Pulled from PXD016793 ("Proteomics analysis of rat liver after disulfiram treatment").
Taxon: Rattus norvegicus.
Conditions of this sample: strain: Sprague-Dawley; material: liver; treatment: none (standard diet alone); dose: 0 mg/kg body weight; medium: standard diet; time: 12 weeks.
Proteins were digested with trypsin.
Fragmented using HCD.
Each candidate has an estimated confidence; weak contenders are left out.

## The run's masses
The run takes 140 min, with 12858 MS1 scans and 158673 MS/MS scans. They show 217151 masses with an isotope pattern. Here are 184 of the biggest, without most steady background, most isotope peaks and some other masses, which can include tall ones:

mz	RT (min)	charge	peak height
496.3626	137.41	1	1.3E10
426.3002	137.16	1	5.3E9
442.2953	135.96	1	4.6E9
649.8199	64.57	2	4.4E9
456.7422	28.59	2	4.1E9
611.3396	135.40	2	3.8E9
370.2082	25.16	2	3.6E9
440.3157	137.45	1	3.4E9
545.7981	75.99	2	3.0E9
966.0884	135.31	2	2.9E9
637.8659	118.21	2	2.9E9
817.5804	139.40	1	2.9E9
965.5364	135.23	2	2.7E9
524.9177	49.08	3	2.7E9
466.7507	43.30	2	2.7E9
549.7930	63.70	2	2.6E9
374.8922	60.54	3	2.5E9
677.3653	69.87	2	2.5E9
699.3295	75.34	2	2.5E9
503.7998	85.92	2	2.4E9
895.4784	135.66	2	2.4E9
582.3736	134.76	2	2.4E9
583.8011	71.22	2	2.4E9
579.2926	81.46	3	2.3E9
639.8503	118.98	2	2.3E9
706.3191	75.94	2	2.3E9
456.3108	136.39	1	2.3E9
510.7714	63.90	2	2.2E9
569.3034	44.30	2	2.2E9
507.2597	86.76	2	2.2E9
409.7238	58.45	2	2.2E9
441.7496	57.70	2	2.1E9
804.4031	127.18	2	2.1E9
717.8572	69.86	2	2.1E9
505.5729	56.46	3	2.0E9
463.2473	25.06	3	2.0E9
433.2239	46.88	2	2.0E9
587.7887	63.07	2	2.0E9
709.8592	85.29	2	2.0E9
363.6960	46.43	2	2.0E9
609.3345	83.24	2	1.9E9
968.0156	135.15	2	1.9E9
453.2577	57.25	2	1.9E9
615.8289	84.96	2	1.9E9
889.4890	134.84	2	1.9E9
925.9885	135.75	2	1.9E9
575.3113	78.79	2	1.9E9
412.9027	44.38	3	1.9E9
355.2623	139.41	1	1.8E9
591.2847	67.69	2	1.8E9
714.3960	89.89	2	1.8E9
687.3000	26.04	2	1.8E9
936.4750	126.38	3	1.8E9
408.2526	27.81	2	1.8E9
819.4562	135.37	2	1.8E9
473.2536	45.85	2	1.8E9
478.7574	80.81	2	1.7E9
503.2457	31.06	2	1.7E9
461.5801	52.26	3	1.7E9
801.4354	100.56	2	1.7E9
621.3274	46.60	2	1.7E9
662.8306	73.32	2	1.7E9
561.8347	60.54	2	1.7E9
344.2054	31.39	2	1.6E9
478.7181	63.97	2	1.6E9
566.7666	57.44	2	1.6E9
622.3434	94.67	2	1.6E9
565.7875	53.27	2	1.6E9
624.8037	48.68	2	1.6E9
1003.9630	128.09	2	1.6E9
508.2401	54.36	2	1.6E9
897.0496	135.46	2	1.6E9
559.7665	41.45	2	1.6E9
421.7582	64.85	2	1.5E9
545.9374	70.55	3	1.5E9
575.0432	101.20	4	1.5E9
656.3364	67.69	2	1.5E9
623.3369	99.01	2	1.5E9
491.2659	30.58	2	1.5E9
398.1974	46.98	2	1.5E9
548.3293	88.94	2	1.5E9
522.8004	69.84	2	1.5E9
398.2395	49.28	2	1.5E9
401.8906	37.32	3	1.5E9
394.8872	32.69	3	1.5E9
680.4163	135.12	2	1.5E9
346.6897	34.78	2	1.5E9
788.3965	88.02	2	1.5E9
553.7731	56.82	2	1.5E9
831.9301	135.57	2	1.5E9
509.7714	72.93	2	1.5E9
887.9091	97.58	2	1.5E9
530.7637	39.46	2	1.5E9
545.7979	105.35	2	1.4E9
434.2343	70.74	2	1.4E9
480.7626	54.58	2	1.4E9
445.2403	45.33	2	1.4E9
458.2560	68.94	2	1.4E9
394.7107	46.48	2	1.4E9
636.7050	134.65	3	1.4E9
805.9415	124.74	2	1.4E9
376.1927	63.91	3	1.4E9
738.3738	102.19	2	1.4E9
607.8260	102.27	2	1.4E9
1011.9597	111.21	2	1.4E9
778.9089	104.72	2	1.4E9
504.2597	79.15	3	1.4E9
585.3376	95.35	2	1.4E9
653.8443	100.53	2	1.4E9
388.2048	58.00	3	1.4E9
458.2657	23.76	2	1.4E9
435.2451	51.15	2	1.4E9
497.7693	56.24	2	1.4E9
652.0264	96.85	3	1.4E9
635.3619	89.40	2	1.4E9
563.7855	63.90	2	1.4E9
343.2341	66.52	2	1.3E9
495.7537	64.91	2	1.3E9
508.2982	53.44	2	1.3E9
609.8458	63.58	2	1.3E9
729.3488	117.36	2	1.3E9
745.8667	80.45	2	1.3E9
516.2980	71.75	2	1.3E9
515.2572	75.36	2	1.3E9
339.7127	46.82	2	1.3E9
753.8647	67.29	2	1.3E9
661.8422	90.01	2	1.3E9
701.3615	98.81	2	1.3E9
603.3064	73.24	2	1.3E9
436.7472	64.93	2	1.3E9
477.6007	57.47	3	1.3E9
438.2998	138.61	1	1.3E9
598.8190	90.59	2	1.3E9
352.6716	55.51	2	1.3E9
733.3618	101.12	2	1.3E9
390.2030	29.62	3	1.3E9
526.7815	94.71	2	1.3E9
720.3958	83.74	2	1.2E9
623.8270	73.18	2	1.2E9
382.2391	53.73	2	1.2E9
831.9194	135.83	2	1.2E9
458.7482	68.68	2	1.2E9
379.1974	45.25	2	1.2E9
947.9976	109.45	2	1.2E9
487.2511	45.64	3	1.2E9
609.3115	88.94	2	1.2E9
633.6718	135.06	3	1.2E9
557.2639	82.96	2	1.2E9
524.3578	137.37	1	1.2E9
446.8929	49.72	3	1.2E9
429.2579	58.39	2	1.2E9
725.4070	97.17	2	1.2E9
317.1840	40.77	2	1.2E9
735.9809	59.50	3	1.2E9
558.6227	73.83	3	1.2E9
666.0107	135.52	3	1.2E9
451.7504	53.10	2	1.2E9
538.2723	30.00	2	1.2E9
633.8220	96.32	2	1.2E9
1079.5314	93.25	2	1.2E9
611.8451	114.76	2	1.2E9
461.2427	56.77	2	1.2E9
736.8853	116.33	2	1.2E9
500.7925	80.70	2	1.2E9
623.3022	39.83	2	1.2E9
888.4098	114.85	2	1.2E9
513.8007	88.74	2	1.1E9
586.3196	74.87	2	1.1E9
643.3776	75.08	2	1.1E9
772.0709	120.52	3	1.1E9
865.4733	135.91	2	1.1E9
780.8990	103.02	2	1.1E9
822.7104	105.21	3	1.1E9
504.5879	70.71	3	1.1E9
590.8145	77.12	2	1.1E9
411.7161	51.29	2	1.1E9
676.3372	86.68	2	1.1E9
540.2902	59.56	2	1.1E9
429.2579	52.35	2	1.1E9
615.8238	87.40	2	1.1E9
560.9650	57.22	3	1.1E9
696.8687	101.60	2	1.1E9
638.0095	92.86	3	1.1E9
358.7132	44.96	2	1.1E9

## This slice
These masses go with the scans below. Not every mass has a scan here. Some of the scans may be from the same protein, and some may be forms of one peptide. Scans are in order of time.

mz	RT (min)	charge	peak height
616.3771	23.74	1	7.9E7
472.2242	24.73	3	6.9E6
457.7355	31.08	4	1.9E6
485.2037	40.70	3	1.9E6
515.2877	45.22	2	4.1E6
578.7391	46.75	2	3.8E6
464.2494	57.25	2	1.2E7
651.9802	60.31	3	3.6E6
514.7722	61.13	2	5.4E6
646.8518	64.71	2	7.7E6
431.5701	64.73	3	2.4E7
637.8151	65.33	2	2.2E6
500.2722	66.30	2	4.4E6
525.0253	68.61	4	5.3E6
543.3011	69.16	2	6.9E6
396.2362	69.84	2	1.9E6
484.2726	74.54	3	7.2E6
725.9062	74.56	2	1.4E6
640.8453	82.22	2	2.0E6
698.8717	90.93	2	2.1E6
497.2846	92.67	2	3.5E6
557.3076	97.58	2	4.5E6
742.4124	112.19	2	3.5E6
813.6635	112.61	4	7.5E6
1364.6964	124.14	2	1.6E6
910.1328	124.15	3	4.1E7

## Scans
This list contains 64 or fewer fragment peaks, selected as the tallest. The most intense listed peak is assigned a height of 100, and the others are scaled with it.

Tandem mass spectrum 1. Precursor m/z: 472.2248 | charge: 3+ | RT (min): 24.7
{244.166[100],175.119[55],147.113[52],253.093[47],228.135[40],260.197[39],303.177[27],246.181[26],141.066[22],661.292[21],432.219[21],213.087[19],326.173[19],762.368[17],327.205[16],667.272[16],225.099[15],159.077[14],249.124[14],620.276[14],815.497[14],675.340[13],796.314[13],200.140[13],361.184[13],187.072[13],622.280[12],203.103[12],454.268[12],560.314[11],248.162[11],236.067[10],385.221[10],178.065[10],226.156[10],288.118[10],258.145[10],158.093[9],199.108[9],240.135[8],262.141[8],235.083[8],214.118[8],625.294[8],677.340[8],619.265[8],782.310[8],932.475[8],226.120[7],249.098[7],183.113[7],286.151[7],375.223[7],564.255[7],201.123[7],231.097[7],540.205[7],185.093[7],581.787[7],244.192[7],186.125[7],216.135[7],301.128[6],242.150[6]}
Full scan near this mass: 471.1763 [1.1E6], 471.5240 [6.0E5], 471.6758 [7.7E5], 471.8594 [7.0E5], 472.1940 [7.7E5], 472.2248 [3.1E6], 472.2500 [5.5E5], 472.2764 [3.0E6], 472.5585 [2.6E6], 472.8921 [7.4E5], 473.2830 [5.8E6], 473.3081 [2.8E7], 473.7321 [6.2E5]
Likeliest peptide: DHTEGLSDKEQR
Confidence: 0.99
Peak annotations:
158.093 y1-17
175.119 y1
225.099 a2
235.083 b2-18
240.135 int(GLS-18)
253.093 b2
258.145 int(GLS)
286.151 y2-17
288.118 int(TEG)
303.177 y2
432.219 y3
540.205 b5
560.314 y4
581.787 y10(2+)
675.340 y5
762.368 y6
932.475 y8

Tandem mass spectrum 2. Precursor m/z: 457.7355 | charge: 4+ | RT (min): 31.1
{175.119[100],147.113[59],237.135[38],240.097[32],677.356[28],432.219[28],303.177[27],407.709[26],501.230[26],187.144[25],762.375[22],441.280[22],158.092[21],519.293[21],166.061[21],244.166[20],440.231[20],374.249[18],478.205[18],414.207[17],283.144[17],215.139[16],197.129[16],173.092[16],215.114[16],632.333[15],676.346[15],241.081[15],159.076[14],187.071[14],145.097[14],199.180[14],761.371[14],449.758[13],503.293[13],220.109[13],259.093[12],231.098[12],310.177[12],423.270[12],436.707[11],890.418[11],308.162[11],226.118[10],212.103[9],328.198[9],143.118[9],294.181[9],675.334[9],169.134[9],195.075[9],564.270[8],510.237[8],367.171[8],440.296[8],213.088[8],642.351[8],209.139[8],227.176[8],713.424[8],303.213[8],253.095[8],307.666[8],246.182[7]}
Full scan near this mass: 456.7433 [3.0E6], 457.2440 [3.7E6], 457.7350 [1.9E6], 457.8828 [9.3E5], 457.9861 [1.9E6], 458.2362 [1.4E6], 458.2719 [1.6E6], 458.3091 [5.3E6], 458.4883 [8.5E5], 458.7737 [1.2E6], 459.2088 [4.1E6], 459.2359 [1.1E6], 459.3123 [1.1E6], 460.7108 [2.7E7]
Compared with scan 1, the neutral mass is about 413.26 Da heavier. Recurring here: scan 1's y1, y2, y3 and y6.
Likeliest peptide: ATLKDHTEGLSDKEQR
Confidence: 0.90
Peak annotations:
145.097 a2
158.092 y1-17
173.092 b2
175.119 y1
303.177 y2
414.207 y3-18
432.219 y3
501.230 int(DKEQ)
762.375 y6

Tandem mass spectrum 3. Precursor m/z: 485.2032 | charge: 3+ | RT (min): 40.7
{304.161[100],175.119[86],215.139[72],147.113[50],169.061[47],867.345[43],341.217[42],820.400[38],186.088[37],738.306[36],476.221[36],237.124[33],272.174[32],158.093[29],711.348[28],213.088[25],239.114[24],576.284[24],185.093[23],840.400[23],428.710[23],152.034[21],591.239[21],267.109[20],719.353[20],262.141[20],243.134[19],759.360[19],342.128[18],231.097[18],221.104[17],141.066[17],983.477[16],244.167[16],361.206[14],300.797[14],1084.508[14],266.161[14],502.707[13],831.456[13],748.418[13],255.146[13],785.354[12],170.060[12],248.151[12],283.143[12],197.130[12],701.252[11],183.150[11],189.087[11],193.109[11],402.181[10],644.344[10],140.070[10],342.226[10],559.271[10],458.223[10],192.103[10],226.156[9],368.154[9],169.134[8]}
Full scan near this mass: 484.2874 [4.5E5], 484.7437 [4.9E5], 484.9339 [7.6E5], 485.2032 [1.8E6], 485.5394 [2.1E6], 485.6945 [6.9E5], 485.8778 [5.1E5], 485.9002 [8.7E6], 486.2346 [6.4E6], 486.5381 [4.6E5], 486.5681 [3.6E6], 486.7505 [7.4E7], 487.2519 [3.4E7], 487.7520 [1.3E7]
Likeliest peptide: GQYTHEFDGDER
Confidence: 0.99
Peak annotations:
158.093 a2
169.061 b2-17
175.119 y1
186.088 b2
304.161 y2
368.154 int(THE)
502.707 y8(2+)
591.239 y5
738.306 y6
867.345 y7

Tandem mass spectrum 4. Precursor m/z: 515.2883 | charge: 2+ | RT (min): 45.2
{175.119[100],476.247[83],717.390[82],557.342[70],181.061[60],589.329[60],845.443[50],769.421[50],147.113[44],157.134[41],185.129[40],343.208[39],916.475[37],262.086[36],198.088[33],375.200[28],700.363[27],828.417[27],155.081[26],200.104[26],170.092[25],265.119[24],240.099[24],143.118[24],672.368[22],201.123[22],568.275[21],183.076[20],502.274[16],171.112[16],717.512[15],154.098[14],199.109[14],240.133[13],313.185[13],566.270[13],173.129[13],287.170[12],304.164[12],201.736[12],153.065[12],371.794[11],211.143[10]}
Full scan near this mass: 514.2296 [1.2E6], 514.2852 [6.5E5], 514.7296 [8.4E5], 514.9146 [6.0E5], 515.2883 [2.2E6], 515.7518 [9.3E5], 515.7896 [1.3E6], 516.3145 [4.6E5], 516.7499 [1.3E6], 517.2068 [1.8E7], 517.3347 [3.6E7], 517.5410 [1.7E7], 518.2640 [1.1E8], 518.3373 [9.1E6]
Likeliest peptide: LAQQLTAER
Confidence: 0.99
Peak annotations:
157.134 a2
175.119 y1
185.129 b2
200.104 int(AQ)
304.164 y2
313.185 b3
375.200 y3
476.247 y4
589.329 y5
700.363 y6-17
717.390 y6
828.417 y7-17
845.443 y7
916.475 y8

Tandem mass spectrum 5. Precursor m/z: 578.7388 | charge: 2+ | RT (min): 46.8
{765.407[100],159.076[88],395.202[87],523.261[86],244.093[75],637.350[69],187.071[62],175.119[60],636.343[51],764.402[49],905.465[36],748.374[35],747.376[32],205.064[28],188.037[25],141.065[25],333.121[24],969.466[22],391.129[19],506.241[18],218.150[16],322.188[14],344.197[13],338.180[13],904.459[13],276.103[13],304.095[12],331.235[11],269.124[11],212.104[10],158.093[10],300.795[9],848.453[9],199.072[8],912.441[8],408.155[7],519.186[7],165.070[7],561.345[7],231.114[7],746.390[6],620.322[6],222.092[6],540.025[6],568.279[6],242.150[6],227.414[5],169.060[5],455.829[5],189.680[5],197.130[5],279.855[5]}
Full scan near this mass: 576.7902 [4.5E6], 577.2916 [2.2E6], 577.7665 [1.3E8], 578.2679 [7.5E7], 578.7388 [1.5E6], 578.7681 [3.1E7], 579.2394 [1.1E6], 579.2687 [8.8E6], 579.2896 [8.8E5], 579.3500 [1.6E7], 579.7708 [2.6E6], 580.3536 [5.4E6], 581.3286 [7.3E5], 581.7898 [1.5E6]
Likeliest peptide: unknown

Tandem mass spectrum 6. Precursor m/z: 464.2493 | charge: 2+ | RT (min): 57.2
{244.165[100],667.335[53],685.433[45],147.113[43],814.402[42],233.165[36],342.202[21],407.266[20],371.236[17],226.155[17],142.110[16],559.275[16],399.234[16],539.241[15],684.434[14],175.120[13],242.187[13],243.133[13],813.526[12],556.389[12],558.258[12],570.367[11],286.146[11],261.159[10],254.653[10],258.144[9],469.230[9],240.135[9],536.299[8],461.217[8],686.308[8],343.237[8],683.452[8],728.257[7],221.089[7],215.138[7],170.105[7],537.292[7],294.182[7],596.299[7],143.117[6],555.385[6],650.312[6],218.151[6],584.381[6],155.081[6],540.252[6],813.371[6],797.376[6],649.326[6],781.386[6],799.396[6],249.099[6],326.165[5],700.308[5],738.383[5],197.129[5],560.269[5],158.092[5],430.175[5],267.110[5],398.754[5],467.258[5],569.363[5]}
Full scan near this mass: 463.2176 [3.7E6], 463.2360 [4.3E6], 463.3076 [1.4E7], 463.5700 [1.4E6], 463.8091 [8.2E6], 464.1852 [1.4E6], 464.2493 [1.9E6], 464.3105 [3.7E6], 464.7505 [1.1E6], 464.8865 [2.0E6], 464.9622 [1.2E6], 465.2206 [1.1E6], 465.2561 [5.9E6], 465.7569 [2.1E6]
Likeliest peptide: not identified

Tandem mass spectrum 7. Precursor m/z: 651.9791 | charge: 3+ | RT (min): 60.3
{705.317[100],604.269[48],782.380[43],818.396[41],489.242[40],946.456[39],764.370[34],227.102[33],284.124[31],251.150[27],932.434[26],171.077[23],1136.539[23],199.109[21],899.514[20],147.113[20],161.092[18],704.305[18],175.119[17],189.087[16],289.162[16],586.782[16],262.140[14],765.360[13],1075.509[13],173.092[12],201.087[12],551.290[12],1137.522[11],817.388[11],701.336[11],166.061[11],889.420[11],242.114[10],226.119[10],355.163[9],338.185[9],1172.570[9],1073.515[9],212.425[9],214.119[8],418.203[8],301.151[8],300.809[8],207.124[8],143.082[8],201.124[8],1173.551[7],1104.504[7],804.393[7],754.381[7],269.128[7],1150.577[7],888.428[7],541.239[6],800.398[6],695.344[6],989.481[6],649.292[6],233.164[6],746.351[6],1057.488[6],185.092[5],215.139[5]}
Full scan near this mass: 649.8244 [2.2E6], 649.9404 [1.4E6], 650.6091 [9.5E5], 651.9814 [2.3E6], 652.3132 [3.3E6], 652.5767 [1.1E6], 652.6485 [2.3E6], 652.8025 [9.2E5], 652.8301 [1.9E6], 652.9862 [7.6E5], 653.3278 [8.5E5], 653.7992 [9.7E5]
Likeliest peptide: IHSVNSGSPEGALTDAENR
Confidence: 0.99
Peak annotations:
175.119 y1
185.092 int(SP)
199.109 int(PE-28)
214.119 int(VN)
215.139 int(LT)
227.102 int(PE)
242.114 int(GSP)
251.150 b2
284.124 int(PEG)
289.162 y2
301.151 int(SVN)
338.185 b3
355.163 int(PEGA)
418.203 y3
489.242 y4
551.290 b5
586.782 y11(2+)
604.269 y5
695.344 b7
705.317 y6
754.381 a8
764.370 b8-18
765.360 b8-17
782.380 b8
800.398 y7-18
818.396 y7
889.420 y8
946.456 y9
1057.488 y10-18
1075.509 y10
1136.539 b12
1172.570 y11
Looks chimeric with: AEDTAIYYC[Carbamidomethyl]AK, 2+, precursor 652.80. Ions: y1 147.113, b2 201.087, y5 704.305, y6 817.388, y7 888.428, y8 989.481, y9 1104.504

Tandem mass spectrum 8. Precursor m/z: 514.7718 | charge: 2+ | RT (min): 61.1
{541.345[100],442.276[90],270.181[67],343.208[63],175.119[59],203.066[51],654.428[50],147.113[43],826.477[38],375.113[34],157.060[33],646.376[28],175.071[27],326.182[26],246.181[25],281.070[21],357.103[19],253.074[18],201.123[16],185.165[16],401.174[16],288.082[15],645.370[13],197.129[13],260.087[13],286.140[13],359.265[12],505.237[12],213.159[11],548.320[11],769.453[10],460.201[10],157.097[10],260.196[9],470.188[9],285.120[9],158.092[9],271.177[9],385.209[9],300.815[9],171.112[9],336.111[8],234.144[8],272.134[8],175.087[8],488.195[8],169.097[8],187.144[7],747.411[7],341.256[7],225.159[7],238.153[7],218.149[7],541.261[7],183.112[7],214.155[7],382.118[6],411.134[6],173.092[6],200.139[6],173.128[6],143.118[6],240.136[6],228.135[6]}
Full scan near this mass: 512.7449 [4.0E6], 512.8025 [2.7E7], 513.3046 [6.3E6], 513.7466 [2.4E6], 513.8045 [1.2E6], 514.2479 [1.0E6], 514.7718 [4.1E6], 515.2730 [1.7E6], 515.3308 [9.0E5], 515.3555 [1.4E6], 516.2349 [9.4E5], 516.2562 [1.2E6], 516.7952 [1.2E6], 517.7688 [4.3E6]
Likeliest peptide: SDGDLVVPAR
Confidence: 0.99
Peak annotations:
158.092 y1-17
169.097 int(PA)
175.071 a2
175.119 y1
185.165 int(LV-28)
197.129 int(VP)
203.066 b2
213.159 int(LV)
260.087 b3
271.177 y5(2+)
286.140 int(GDL)
288.082 int(DGD)
326.182 y3-17
343.208 y3
357.103 b4-18
375.113 b4
385.209 int(GDLV)
442.276 y4
460.201 a5
470.188 b5-18
488.195 b5
541.345 y5
654.428 y6
769.453 y7
826.477 y8

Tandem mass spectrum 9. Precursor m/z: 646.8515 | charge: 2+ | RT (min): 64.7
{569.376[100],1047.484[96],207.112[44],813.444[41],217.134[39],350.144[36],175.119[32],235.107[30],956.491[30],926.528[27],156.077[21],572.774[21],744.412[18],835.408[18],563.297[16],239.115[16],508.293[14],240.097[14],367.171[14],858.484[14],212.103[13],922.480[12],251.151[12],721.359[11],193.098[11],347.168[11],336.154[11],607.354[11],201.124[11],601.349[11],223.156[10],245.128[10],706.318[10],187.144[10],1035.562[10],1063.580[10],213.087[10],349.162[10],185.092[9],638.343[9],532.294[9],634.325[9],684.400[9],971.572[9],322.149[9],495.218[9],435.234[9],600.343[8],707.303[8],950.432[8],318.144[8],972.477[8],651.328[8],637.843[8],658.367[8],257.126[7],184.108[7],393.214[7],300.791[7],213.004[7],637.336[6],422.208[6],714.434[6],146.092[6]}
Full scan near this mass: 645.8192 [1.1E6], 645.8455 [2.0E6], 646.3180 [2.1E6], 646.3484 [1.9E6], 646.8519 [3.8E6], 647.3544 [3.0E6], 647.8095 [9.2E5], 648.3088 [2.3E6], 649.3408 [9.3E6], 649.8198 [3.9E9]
Likeliest peptide: QTHIEDPALIR
Confidence: 0.99
Peak annotations:
175.119 y1
212.103 b2-18
213.087 b2-17
349.162 b3-18
350.144 b3-17
367.171 b3
495.218 int(HIED)
532.294 y9(2+)
569.376 y5
637.843 p-18(2+)
638.343 p-17(2+)
684.400 y6
706.318 b6-18
707.303 b6-17
813.444 y7
926.528 y8
1063.580 y9

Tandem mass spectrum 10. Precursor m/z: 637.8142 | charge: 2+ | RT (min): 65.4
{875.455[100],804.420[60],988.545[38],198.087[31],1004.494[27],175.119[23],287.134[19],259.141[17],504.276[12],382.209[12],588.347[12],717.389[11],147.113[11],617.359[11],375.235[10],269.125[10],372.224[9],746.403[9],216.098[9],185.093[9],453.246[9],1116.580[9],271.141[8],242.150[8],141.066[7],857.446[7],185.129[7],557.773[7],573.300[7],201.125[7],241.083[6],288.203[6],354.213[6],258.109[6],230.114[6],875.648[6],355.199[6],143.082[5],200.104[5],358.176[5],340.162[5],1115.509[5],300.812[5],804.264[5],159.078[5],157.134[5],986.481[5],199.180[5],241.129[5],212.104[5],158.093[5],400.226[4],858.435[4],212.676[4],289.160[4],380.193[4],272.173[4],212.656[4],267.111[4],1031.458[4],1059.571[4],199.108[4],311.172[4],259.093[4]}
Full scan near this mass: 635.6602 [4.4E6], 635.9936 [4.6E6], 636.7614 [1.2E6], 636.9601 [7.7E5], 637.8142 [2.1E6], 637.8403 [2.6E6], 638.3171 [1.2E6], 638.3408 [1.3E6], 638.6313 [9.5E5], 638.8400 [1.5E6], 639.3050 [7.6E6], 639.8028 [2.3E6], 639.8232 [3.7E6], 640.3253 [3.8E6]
Likeliest peptide: AAQEEELESLR
Confidence: 0.99
Peak annotations:
143.082 b2
158.093 y1-17
175.119 y1
271.141 b3
288.203 y2
375.235 y3
504.276 y4
557.773 y9-18(2+)
617.359 y5
746.403 y6
857.446 y7-18
858.435 y7-17
875.455 y7
986.481 y8-18
1004.494 y8
1115.509 y9-17
Looks chimeric with: GTGALASETQALR, 2+, precursor 637.84. Ions: b2 159.078, b3 216.098, b4 287.134, y5 588.347, y6 717.389, y7 804.420, y9 988.545

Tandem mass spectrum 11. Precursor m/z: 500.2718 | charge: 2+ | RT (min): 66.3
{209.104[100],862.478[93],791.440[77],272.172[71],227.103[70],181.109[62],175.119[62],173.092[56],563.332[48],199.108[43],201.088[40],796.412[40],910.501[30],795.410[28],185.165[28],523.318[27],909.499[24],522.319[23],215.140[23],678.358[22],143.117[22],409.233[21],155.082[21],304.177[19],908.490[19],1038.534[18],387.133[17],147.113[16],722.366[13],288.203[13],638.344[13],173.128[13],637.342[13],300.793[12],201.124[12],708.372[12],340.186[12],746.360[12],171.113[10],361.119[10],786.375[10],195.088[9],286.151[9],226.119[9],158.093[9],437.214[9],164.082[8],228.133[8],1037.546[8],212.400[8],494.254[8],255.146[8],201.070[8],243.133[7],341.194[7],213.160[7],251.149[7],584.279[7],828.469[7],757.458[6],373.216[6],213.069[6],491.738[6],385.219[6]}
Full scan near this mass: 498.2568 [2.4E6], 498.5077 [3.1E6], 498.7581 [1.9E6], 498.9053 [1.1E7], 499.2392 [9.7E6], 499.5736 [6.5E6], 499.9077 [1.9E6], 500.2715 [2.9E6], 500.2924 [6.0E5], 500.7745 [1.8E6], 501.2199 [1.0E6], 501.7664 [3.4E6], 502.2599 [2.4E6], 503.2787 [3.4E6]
Likeliest peptide: HALDFIQR
Confidence: 0.99
Peak annotations:
158.093 y1-17
175.119 y1
181.109 a2
209.104 b2
286.151 y2-17
304.177 b3-18
340.186 b6-18(2+)
437.214 b4
563.332 y4
584.279 b5
678.358 y5
791.440 y6
862.478 y7
Looks chimeric with: AEC[Carbamidomethyl]PELSADLHPR, 3+, precursor 498.91. Ions: b2 201.088, y2 272.172, b3 361.119, y3 409.233, y5 637.342, y7 795.410, y8 908.490

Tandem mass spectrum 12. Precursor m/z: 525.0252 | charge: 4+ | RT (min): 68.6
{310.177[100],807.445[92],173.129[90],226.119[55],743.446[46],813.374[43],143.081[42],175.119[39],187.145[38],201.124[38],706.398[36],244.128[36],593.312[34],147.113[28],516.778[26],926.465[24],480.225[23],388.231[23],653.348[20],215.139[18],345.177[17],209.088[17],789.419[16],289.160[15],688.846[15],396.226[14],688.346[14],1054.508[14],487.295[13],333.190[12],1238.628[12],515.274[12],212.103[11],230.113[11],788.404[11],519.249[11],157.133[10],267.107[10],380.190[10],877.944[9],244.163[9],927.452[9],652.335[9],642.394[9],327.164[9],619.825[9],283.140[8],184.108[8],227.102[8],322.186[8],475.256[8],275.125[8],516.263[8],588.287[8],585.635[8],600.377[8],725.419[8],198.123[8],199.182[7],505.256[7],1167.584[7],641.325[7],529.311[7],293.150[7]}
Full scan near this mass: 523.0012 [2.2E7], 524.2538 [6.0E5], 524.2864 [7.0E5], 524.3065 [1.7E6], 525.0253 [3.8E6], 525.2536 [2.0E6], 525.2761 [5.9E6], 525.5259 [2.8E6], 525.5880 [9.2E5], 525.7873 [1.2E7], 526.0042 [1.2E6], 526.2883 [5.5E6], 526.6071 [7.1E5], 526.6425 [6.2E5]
Likeliest peptide: AASLLEHHAIQLC[Carbamidomethyl]QHVNR
Confidence: 0.99
Peak annotations:
143.081 b2
175.119 y1
212.103 b3-18
230.113 b3
289.160 y2
322.186 int(HAI)
380.190 int(LEH)
388.231 y3
519.249 y8-17(2+)
585.635 y14(3+)
619.825 y10(2+)
652.335 y16(3+)
653.348 y5
688.346 y11(2+)
688.846 y11(2+) M+1
813.374 y6
877.944 y14(2+)
926.465 y7
1054.508 y8
1167.584 y9
1238.628 y10

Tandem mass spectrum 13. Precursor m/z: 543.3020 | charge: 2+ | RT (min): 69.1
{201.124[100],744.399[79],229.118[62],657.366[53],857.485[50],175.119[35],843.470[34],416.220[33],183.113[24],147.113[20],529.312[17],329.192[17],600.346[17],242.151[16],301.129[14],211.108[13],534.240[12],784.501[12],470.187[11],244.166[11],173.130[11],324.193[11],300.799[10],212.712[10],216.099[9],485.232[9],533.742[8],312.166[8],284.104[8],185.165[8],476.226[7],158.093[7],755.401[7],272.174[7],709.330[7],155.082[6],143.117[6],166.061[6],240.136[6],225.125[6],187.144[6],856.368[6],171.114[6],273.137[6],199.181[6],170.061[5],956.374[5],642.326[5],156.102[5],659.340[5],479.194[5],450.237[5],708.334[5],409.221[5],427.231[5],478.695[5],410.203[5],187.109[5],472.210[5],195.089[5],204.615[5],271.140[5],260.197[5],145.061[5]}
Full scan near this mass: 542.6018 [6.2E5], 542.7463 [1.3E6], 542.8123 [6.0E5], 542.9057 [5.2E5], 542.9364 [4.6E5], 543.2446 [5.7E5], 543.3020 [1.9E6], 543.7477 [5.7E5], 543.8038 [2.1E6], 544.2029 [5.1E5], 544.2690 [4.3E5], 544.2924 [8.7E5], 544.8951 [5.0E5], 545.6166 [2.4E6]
Likeliest peptide: EVLSGALSPGR
Confidence: 0.99
Peak annotations:
145.061 int(SG)
155.082 int(PG)
158.093 y1-17
175.119 y1
201.124 a2
211.108 b2-18
216.099 int(SGA)
229.118 b2
242.151 int(GAL)
312.166 y3-17
324.193 b3-18
329.192 y3
416.220 y4
529.312 y5
600.346 y6
657.366 y7
744.399 y8
857.485 y9

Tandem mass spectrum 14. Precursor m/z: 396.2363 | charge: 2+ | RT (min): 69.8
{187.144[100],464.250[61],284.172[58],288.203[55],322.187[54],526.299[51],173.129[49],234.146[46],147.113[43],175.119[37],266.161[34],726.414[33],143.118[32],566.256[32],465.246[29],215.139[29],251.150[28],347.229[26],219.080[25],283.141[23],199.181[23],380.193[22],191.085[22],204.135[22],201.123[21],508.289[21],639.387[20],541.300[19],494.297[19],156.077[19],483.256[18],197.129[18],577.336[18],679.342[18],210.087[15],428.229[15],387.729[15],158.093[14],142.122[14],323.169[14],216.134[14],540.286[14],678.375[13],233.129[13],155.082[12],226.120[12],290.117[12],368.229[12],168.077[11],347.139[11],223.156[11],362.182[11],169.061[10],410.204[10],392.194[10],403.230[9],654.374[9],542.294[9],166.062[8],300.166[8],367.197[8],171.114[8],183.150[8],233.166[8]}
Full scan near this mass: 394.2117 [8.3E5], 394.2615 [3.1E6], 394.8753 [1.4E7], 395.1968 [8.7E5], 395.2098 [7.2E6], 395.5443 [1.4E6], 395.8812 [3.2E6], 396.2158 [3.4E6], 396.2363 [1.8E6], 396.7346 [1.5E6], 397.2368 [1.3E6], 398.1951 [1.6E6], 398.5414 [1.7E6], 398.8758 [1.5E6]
Likeliest peptide: ITIPYGK
Confidence: 0.99
Peak annotations:
147.113 y1
187.144 a2
197.129 b2-18
204.135 y2
215.139 b2
367.197 y3
387.729 p-17(2+)
464.250 y4
577.336 y5
678.375 y6
Looks chimeric with: M[Oxidation]AAGISLELHK, 3+, precursor 395.88. Ions: b2 219.080, y2 284.172, b3 290.117, b4 347.139, y4 526.299, y5 639.387, y6 726.414

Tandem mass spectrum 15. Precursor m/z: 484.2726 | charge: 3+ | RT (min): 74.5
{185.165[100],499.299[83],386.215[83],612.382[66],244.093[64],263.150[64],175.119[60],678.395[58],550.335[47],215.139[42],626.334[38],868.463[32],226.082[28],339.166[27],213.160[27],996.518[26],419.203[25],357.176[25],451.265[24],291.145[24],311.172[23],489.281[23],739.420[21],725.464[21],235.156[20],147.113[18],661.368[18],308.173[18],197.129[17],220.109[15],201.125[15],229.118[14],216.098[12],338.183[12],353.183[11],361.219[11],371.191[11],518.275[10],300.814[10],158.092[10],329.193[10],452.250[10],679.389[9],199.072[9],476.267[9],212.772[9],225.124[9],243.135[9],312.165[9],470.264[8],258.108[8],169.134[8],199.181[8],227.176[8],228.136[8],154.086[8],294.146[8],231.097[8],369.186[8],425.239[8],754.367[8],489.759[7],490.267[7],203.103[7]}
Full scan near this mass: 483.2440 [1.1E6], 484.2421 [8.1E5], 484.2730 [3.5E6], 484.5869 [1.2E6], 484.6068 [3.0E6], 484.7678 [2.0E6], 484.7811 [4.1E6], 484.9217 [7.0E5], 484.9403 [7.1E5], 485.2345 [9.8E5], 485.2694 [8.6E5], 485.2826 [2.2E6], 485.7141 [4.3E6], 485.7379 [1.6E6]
Likeliest peptide: LVEIQELHQSVR
Confidence: 0.99
Peak annotations:
158.092 y1-17
175.119 y1
185.165 a2
213.160 b2
353.183 int(EIQ-18)
361.219 y3
371.191 int(EIQ)
470.264 int(VEIQ)
489.281 y4
489.759 y8-18(2+)
626.334 y5
739.420 y6
868.463 y7
996.518 y8

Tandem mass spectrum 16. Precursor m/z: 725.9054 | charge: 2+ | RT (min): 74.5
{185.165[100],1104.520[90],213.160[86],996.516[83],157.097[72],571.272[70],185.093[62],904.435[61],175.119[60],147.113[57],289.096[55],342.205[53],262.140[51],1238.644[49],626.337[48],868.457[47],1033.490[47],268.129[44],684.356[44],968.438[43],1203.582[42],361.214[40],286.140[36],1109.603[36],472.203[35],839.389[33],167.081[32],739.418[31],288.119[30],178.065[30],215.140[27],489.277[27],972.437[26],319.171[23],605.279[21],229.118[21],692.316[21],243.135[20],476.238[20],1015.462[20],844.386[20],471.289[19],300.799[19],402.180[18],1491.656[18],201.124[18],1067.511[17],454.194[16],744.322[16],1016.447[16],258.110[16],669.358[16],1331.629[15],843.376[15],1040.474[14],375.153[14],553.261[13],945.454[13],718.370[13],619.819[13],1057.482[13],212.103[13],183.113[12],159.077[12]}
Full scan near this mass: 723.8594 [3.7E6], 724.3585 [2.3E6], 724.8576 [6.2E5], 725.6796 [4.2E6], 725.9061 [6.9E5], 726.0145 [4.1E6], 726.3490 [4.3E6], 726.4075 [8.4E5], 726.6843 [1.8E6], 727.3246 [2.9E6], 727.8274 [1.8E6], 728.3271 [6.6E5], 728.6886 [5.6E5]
The same neutral mass as scan 15, in a different charge state and at about the same time. Recurring here: scan 15's b2, y1, y3, y4, y5, y6, y7 and y8.
Likeliest peptide: LVEIQELHQSVR
Confidence: 0.99
Peak annotations:
175.119 y1
185.165 a2
213.160 b2
342.205 b3
361.214 y3
489.277 y4
619.819 y10(2+)
626.337 y5
669.358 y11(2+)
739.418 y6
868.457 y7
996.516 y8
1109.603 y9
1238.644 y10

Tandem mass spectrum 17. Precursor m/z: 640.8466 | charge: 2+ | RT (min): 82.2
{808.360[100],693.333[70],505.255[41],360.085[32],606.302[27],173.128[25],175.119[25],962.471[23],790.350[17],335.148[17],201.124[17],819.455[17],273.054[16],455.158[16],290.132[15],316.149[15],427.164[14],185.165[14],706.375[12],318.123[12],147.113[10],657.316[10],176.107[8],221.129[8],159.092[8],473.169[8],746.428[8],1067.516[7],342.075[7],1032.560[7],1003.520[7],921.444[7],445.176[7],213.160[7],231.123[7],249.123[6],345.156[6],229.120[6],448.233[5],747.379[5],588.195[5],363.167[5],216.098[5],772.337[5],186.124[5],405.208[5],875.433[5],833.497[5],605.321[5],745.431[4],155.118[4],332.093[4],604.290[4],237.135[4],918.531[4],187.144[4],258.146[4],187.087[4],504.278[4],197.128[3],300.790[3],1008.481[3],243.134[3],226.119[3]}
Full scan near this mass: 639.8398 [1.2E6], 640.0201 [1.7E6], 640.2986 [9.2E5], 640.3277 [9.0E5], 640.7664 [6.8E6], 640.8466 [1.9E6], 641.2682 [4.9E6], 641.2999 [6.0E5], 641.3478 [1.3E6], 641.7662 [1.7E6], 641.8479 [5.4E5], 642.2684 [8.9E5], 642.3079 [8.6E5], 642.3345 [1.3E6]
Likeliest peptide: FTNVLTTVGSNK
Confidence: 0.90
Peak annotations:
147.113 y1
221.129 a2
249.123 b2
345.156 b3-18
363.167 b3
405.208 y4
504.278 y5
605.321 y6
706.375 y7
819.455 y8
918.531 y9
1003.520 b10-17
1032.560 y10

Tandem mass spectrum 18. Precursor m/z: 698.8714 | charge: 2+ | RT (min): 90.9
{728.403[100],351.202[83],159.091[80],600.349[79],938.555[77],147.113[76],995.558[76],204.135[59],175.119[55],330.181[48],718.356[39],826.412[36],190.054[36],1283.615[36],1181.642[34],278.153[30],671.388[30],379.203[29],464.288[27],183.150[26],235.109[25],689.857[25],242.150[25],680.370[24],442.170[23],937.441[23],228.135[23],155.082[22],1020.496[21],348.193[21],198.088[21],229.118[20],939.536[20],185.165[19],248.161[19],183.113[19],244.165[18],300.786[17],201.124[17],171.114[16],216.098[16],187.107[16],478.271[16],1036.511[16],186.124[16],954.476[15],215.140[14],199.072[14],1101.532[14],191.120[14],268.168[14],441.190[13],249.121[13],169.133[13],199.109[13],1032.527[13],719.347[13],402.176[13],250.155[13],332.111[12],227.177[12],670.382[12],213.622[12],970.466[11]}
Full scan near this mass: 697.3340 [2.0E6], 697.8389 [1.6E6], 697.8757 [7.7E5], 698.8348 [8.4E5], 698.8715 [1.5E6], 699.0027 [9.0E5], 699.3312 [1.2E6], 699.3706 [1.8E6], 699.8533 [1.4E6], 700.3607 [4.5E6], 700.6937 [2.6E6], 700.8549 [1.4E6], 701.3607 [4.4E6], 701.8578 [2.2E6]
Likeliest peptide: QSWGPLGAPTQVR
Confidence: 0.99
Peak annotations:
159.091 immonium W
175.119 y1
198.088 b2-18
199.072 b2-17
216.098 b2
242.150 int(LGA)
268.168 int(GPL)
402.176 b3
441.190 b4-18
442.170 b4-17
600.349 y5
671.388 y6
689.857 p-18(2+)
728.403 y7
938.555 y9
995.558 y10
1181.642 y11

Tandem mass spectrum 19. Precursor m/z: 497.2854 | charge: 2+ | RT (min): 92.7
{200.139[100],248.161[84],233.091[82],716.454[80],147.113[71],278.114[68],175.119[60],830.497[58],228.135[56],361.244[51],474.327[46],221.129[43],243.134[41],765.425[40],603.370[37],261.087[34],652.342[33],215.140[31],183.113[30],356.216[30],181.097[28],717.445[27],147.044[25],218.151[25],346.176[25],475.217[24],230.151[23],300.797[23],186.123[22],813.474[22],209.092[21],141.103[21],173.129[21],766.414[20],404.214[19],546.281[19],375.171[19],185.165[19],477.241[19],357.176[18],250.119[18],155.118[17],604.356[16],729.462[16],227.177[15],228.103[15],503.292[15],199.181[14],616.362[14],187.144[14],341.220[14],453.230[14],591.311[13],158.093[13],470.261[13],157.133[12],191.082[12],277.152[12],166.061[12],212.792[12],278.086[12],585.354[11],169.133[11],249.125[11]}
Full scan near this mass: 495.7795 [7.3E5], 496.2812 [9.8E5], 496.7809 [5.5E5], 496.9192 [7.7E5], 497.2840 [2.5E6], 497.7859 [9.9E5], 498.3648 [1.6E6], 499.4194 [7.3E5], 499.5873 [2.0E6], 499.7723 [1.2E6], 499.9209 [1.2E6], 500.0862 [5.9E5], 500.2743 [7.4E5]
Likeliest peptide: YNLEILTK
Confidence: 0.99
Peak annotations:
147.113 y1
230.151 y2-18
248.161 y2
250.119 a2
261.087 b2-17
278.114 b2
356.216 int(LEI)
357.176 int(NLE)
361.244 y3
470.261 int(NLEI)
474.327 y4
585.354 y5-18
603.370 y5
716.454 y6
813.474 y7-17
830.497 y7

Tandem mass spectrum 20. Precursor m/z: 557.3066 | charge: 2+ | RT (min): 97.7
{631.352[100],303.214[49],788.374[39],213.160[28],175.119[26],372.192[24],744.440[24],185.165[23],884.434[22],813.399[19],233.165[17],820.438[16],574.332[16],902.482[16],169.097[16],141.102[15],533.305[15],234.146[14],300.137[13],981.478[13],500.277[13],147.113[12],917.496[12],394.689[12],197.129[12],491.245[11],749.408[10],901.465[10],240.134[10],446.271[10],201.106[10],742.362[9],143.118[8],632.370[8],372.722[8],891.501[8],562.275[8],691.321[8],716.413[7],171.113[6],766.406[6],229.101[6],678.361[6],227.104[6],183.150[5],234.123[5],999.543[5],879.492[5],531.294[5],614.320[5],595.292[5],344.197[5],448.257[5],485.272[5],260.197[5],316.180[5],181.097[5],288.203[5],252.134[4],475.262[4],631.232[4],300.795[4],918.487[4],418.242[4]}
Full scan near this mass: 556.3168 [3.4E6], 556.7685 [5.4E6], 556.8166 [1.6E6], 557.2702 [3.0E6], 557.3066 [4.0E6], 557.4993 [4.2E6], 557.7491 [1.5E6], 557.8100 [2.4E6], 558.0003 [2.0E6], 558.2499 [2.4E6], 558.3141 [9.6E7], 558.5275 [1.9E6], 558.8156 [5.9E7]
Likeliest peptide: LVLPELNC[Carbamidomethyl]R
Confidence: 0.99
Peak annotations:
175.119 y1
185.165 a2
213.160 b2
394.689 y6(2+)
562.275 y4
691.321 y5
788.374 y6
884.434 y7-17
901.465 y7
Looks chimeric with: MPAAFM[Oxidation]GMLK, 2+, precursor 556.77. Ions: y1 147.113, b2 229.101, y2 260.197, b3 300.137, y4 448.257, y5 595.292, y6 742.362, y7 813.399

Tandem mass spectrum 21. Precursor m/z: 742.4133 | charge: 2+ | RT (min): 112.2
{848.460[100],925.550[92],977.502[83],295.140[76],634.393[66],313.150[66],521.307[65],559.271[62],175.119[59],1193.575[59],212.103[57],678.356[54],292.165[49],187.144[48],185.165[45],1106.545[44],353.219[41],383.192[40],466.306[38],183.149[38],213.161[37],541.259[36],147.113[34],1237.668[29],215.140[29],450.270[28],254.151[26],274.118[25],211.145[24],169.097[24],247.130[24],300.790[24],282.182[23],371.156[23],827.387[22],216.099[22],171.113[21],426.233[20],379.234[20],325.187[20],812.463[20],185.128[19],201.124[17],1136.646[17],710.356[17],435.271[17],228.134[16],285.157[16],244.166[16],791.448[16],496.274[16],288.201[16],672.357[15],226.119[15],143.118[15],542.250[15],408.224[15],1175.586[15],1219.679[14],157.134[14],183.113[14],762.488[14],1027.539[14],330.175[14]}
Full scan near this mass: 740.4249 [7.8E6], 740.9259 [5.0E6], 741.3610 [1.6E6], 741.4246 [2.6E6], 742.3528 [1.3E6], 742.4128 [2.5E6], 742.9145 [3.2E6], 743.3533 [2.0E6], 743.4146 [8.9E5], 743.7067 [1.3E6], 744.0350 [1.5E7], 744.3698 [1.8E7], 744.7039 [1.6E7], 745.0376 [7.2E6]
Likeliest peptide: YKPAPLAALPNTLD
Confidence: 0.85
Could also be: something else [0.15]
Peak annotations:
247.130 y2
292.165 b2
541.259 y5-18
542.250 y5-17
559.271 y5
672.357 y6
812.463 b8
925.550 b9
1136.646 b11
1219.679 b12-18

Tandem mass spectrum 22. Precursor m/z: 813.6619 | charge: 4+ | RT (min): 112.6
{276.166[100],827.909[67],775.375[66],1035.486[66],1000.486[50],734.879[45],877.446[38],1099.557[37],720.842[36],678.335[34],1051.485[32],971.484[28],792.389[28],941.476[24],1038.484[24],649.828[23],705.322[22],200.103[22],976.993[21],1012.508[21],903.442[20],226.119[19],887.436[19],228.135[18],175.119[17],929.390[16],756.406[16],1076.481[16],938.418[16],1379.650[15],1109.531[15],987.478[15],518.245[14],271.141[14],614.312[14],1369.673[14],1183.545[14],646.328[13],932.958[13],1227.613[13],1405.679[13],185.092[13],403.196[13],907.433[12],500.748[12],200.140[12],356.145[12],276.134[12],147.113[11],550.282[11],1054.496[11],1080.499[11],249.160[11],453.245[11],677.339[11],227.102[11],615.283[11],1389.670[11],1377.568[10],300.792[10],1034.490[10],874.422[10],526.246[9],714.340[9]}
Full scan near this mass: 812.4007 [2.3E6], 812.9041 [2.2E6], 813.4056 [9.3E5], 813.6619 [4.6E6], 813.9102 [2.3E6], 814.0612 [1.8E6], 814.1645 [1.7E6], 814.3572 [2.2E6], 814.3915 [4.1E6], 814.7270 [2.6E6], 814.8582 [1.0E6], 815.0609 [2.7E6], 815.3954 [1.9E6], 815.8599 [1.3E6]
Likeliest peptide: FTFHLEPQVQAAQVADIPAASQRPEQDTR as its M+1 isotope
Confidence: 0.99
Peak annotations:
175.119 y1
200.103 int(QA)
200.140 int(QV-28)
226.119 int(PQ)
227.102 int(EP)
228.135 int(QV)
271.141 int(QAA)
276.166 y2
453.245 int(PQVQ)
500.748 b8(2+)
550.282 b9(2+)
614.312 b10(2+)
646.328 b5
649.828 b11(2+)
678.335 y12(2+)
734.879 y13(2+)
775.375 b6
792.389 y14(2+)
827.909 y15(2+)
877.446 y16(2+)
932.958 y17-17(2+)
941.476 y17(2+)
976.993 y18(2+)
1000.486 b8
1012.508 y19(2+)
1099.557 b9
1227.613 b10
1369.673 b12

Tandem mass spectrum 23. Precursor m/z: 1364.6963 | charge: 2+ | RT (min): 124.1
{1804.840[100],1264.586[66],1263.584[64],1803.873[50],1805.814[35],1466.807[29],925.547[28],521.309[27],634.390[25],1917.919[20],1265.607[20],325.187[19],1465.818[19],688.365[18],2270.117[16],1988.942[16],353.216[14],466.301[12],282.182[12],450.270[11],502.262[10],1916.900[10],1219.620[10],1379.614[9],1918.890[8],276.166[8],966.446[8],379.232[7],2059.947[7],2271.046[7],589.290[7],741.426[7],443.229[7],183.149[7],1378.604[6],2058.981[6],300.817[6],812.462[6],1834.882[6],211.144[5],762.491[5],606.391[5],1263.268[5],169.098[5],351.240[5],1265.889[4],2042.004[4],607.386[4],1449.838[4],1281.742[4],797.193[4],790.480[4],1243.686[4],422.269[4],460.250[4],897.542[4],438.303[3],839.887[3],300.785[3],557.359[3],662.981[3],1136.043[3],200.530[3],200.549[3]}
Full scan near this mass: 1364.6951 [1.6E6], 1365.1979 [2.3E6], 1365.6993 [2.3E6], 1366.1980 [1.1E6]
Compared with scan 21, the neutral mass is about 1244.57 Da heavier. The peaks in common include scan 21's b8 and b9. Shifted by that mass: scan 21's y6 to 1916.900 (y17 here).
Likeliest peptide: YKPAPLAALPNTLDPAEYDVSPETR
Confidence: 0.99
Peak annotations:
276.166 y2
282.182 int(APL)
325.187 int(LPN)
353.216 int(APLA)
379.232 int(PAPL)
443.229 b4-17
450.270 int(PAPLA)
460.250 b4
466.301 int(PLAAL)
502.262 y4
521.309 int(PAPLAA)
589.290 y5
688.365 y6
741.426 b7
812.462 b8
925.547 b9
966.446 y8
1263.584 y11
1264.586 y11 M+1
1378.604 y12
1379.614 y12 M+1
1465.818 b14
1916.900 y17
1917.919 y17 M+1
2058.981 y19

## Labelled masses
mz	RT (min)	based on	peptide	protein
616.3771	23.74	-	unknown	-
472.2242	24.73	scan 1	DHTEGLSDKEQR	Mmaa
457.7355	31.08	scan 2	ATLKDHTEGLSDKEQR	Mmaa
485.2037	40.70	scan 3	GQYTHEFDGDER	RT1-Bu alpha
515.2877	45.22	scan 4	LAQQLTAER	Fam114a1
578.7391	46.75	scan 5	unknown	-
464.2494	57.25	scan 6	unknown	-
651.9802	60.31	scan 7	IHSVNSGSPEGALTDAENR	Fam114a1
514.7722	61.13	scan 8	SDGDLVVPAR	Mmaa
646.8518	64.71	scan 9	QTHIEDPALIR	Ndufb4
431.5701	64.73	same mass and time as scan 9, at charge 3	QTHIEDPALIR	Ndufb4
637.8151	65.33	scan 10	AAQEEELESLR	Ccdc22
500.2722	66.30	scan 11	HALDFIQR	Aspa
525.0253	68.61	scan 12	AASLLEHHAIQLC[Carbamidomethyl]QHVNR	Ccdc22
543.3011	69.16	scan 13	EVLSGALSPGR	Mmaa
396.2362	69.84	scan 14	ITIPYGK	Nxf1
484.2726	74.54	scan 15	LVEIQELHQSVR	Ccdc22
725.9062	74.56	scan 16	LVEIQELHQSVR	Ccdc22
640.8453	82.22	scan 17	FTNVLTTVGSNK	Fam114a1
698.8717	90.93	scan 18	QSWGPLGAPTQVR	Ccdc22
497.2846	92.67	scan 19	YNLEILTK	RT1-Bu alpha
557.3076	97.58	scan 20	LVLPELNC[Carbamidomethyl]R	Ccdc22
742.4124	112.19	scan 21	YKPAPLAALPNTLD	Ndufb4
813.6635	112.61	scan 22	FTFHLEPQVQAAQVADIPAASQRPEQDTR as its M+1 isotope	Ccdc22
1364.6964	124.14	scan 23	YKPAPLAALPNTLDPAEYDVSPETR	Ndufb4
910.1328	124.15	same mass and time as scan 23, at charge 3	YKPAPLAALPNTLDPAEYDVSPETR	Ndufb4

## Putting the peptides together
- Scans 1, 2, 8 and 13: 4 peptides of Metabolism of cobalamin associated A (Mmaa, A0ABK0LT57). These scans cover residues 66-81, 288-297 and 402-412 of its 425 residues.
- Scans 3 and 19: 2 peptides of MHC class II antigen (RT1-Bu alpha, Q70RH9). These scans cover residues 43-54 and 91-98 of its 252 residues.
- Scans 4, 7 and 17: 3 peptides of Family with sequence similarity 114, member A1 (Fam114a1, A0A8I5ZXD6). These scans cover residues 179-197, 295-303 and 522-533 of its 586 residues.
- Scans 9, 21 and 23: 3 peptides of NADH dehydrogenase [ubiquinone] 1 beta subcomplex subunit 4 (Ndufb4, A0A8I5ZPY8). These scans cover residues 6-30 and 57-67 of its 163 residues.
- Scans 10, 12, 15, 16, 18, 20 and 22: 6 peptides of Coiled-coil domain-containing protein 22 (Ccdc22, P86182). These scans cover residues 169-177, 203-220, 258-270, 299-338 and 450-461 of its 627 residues.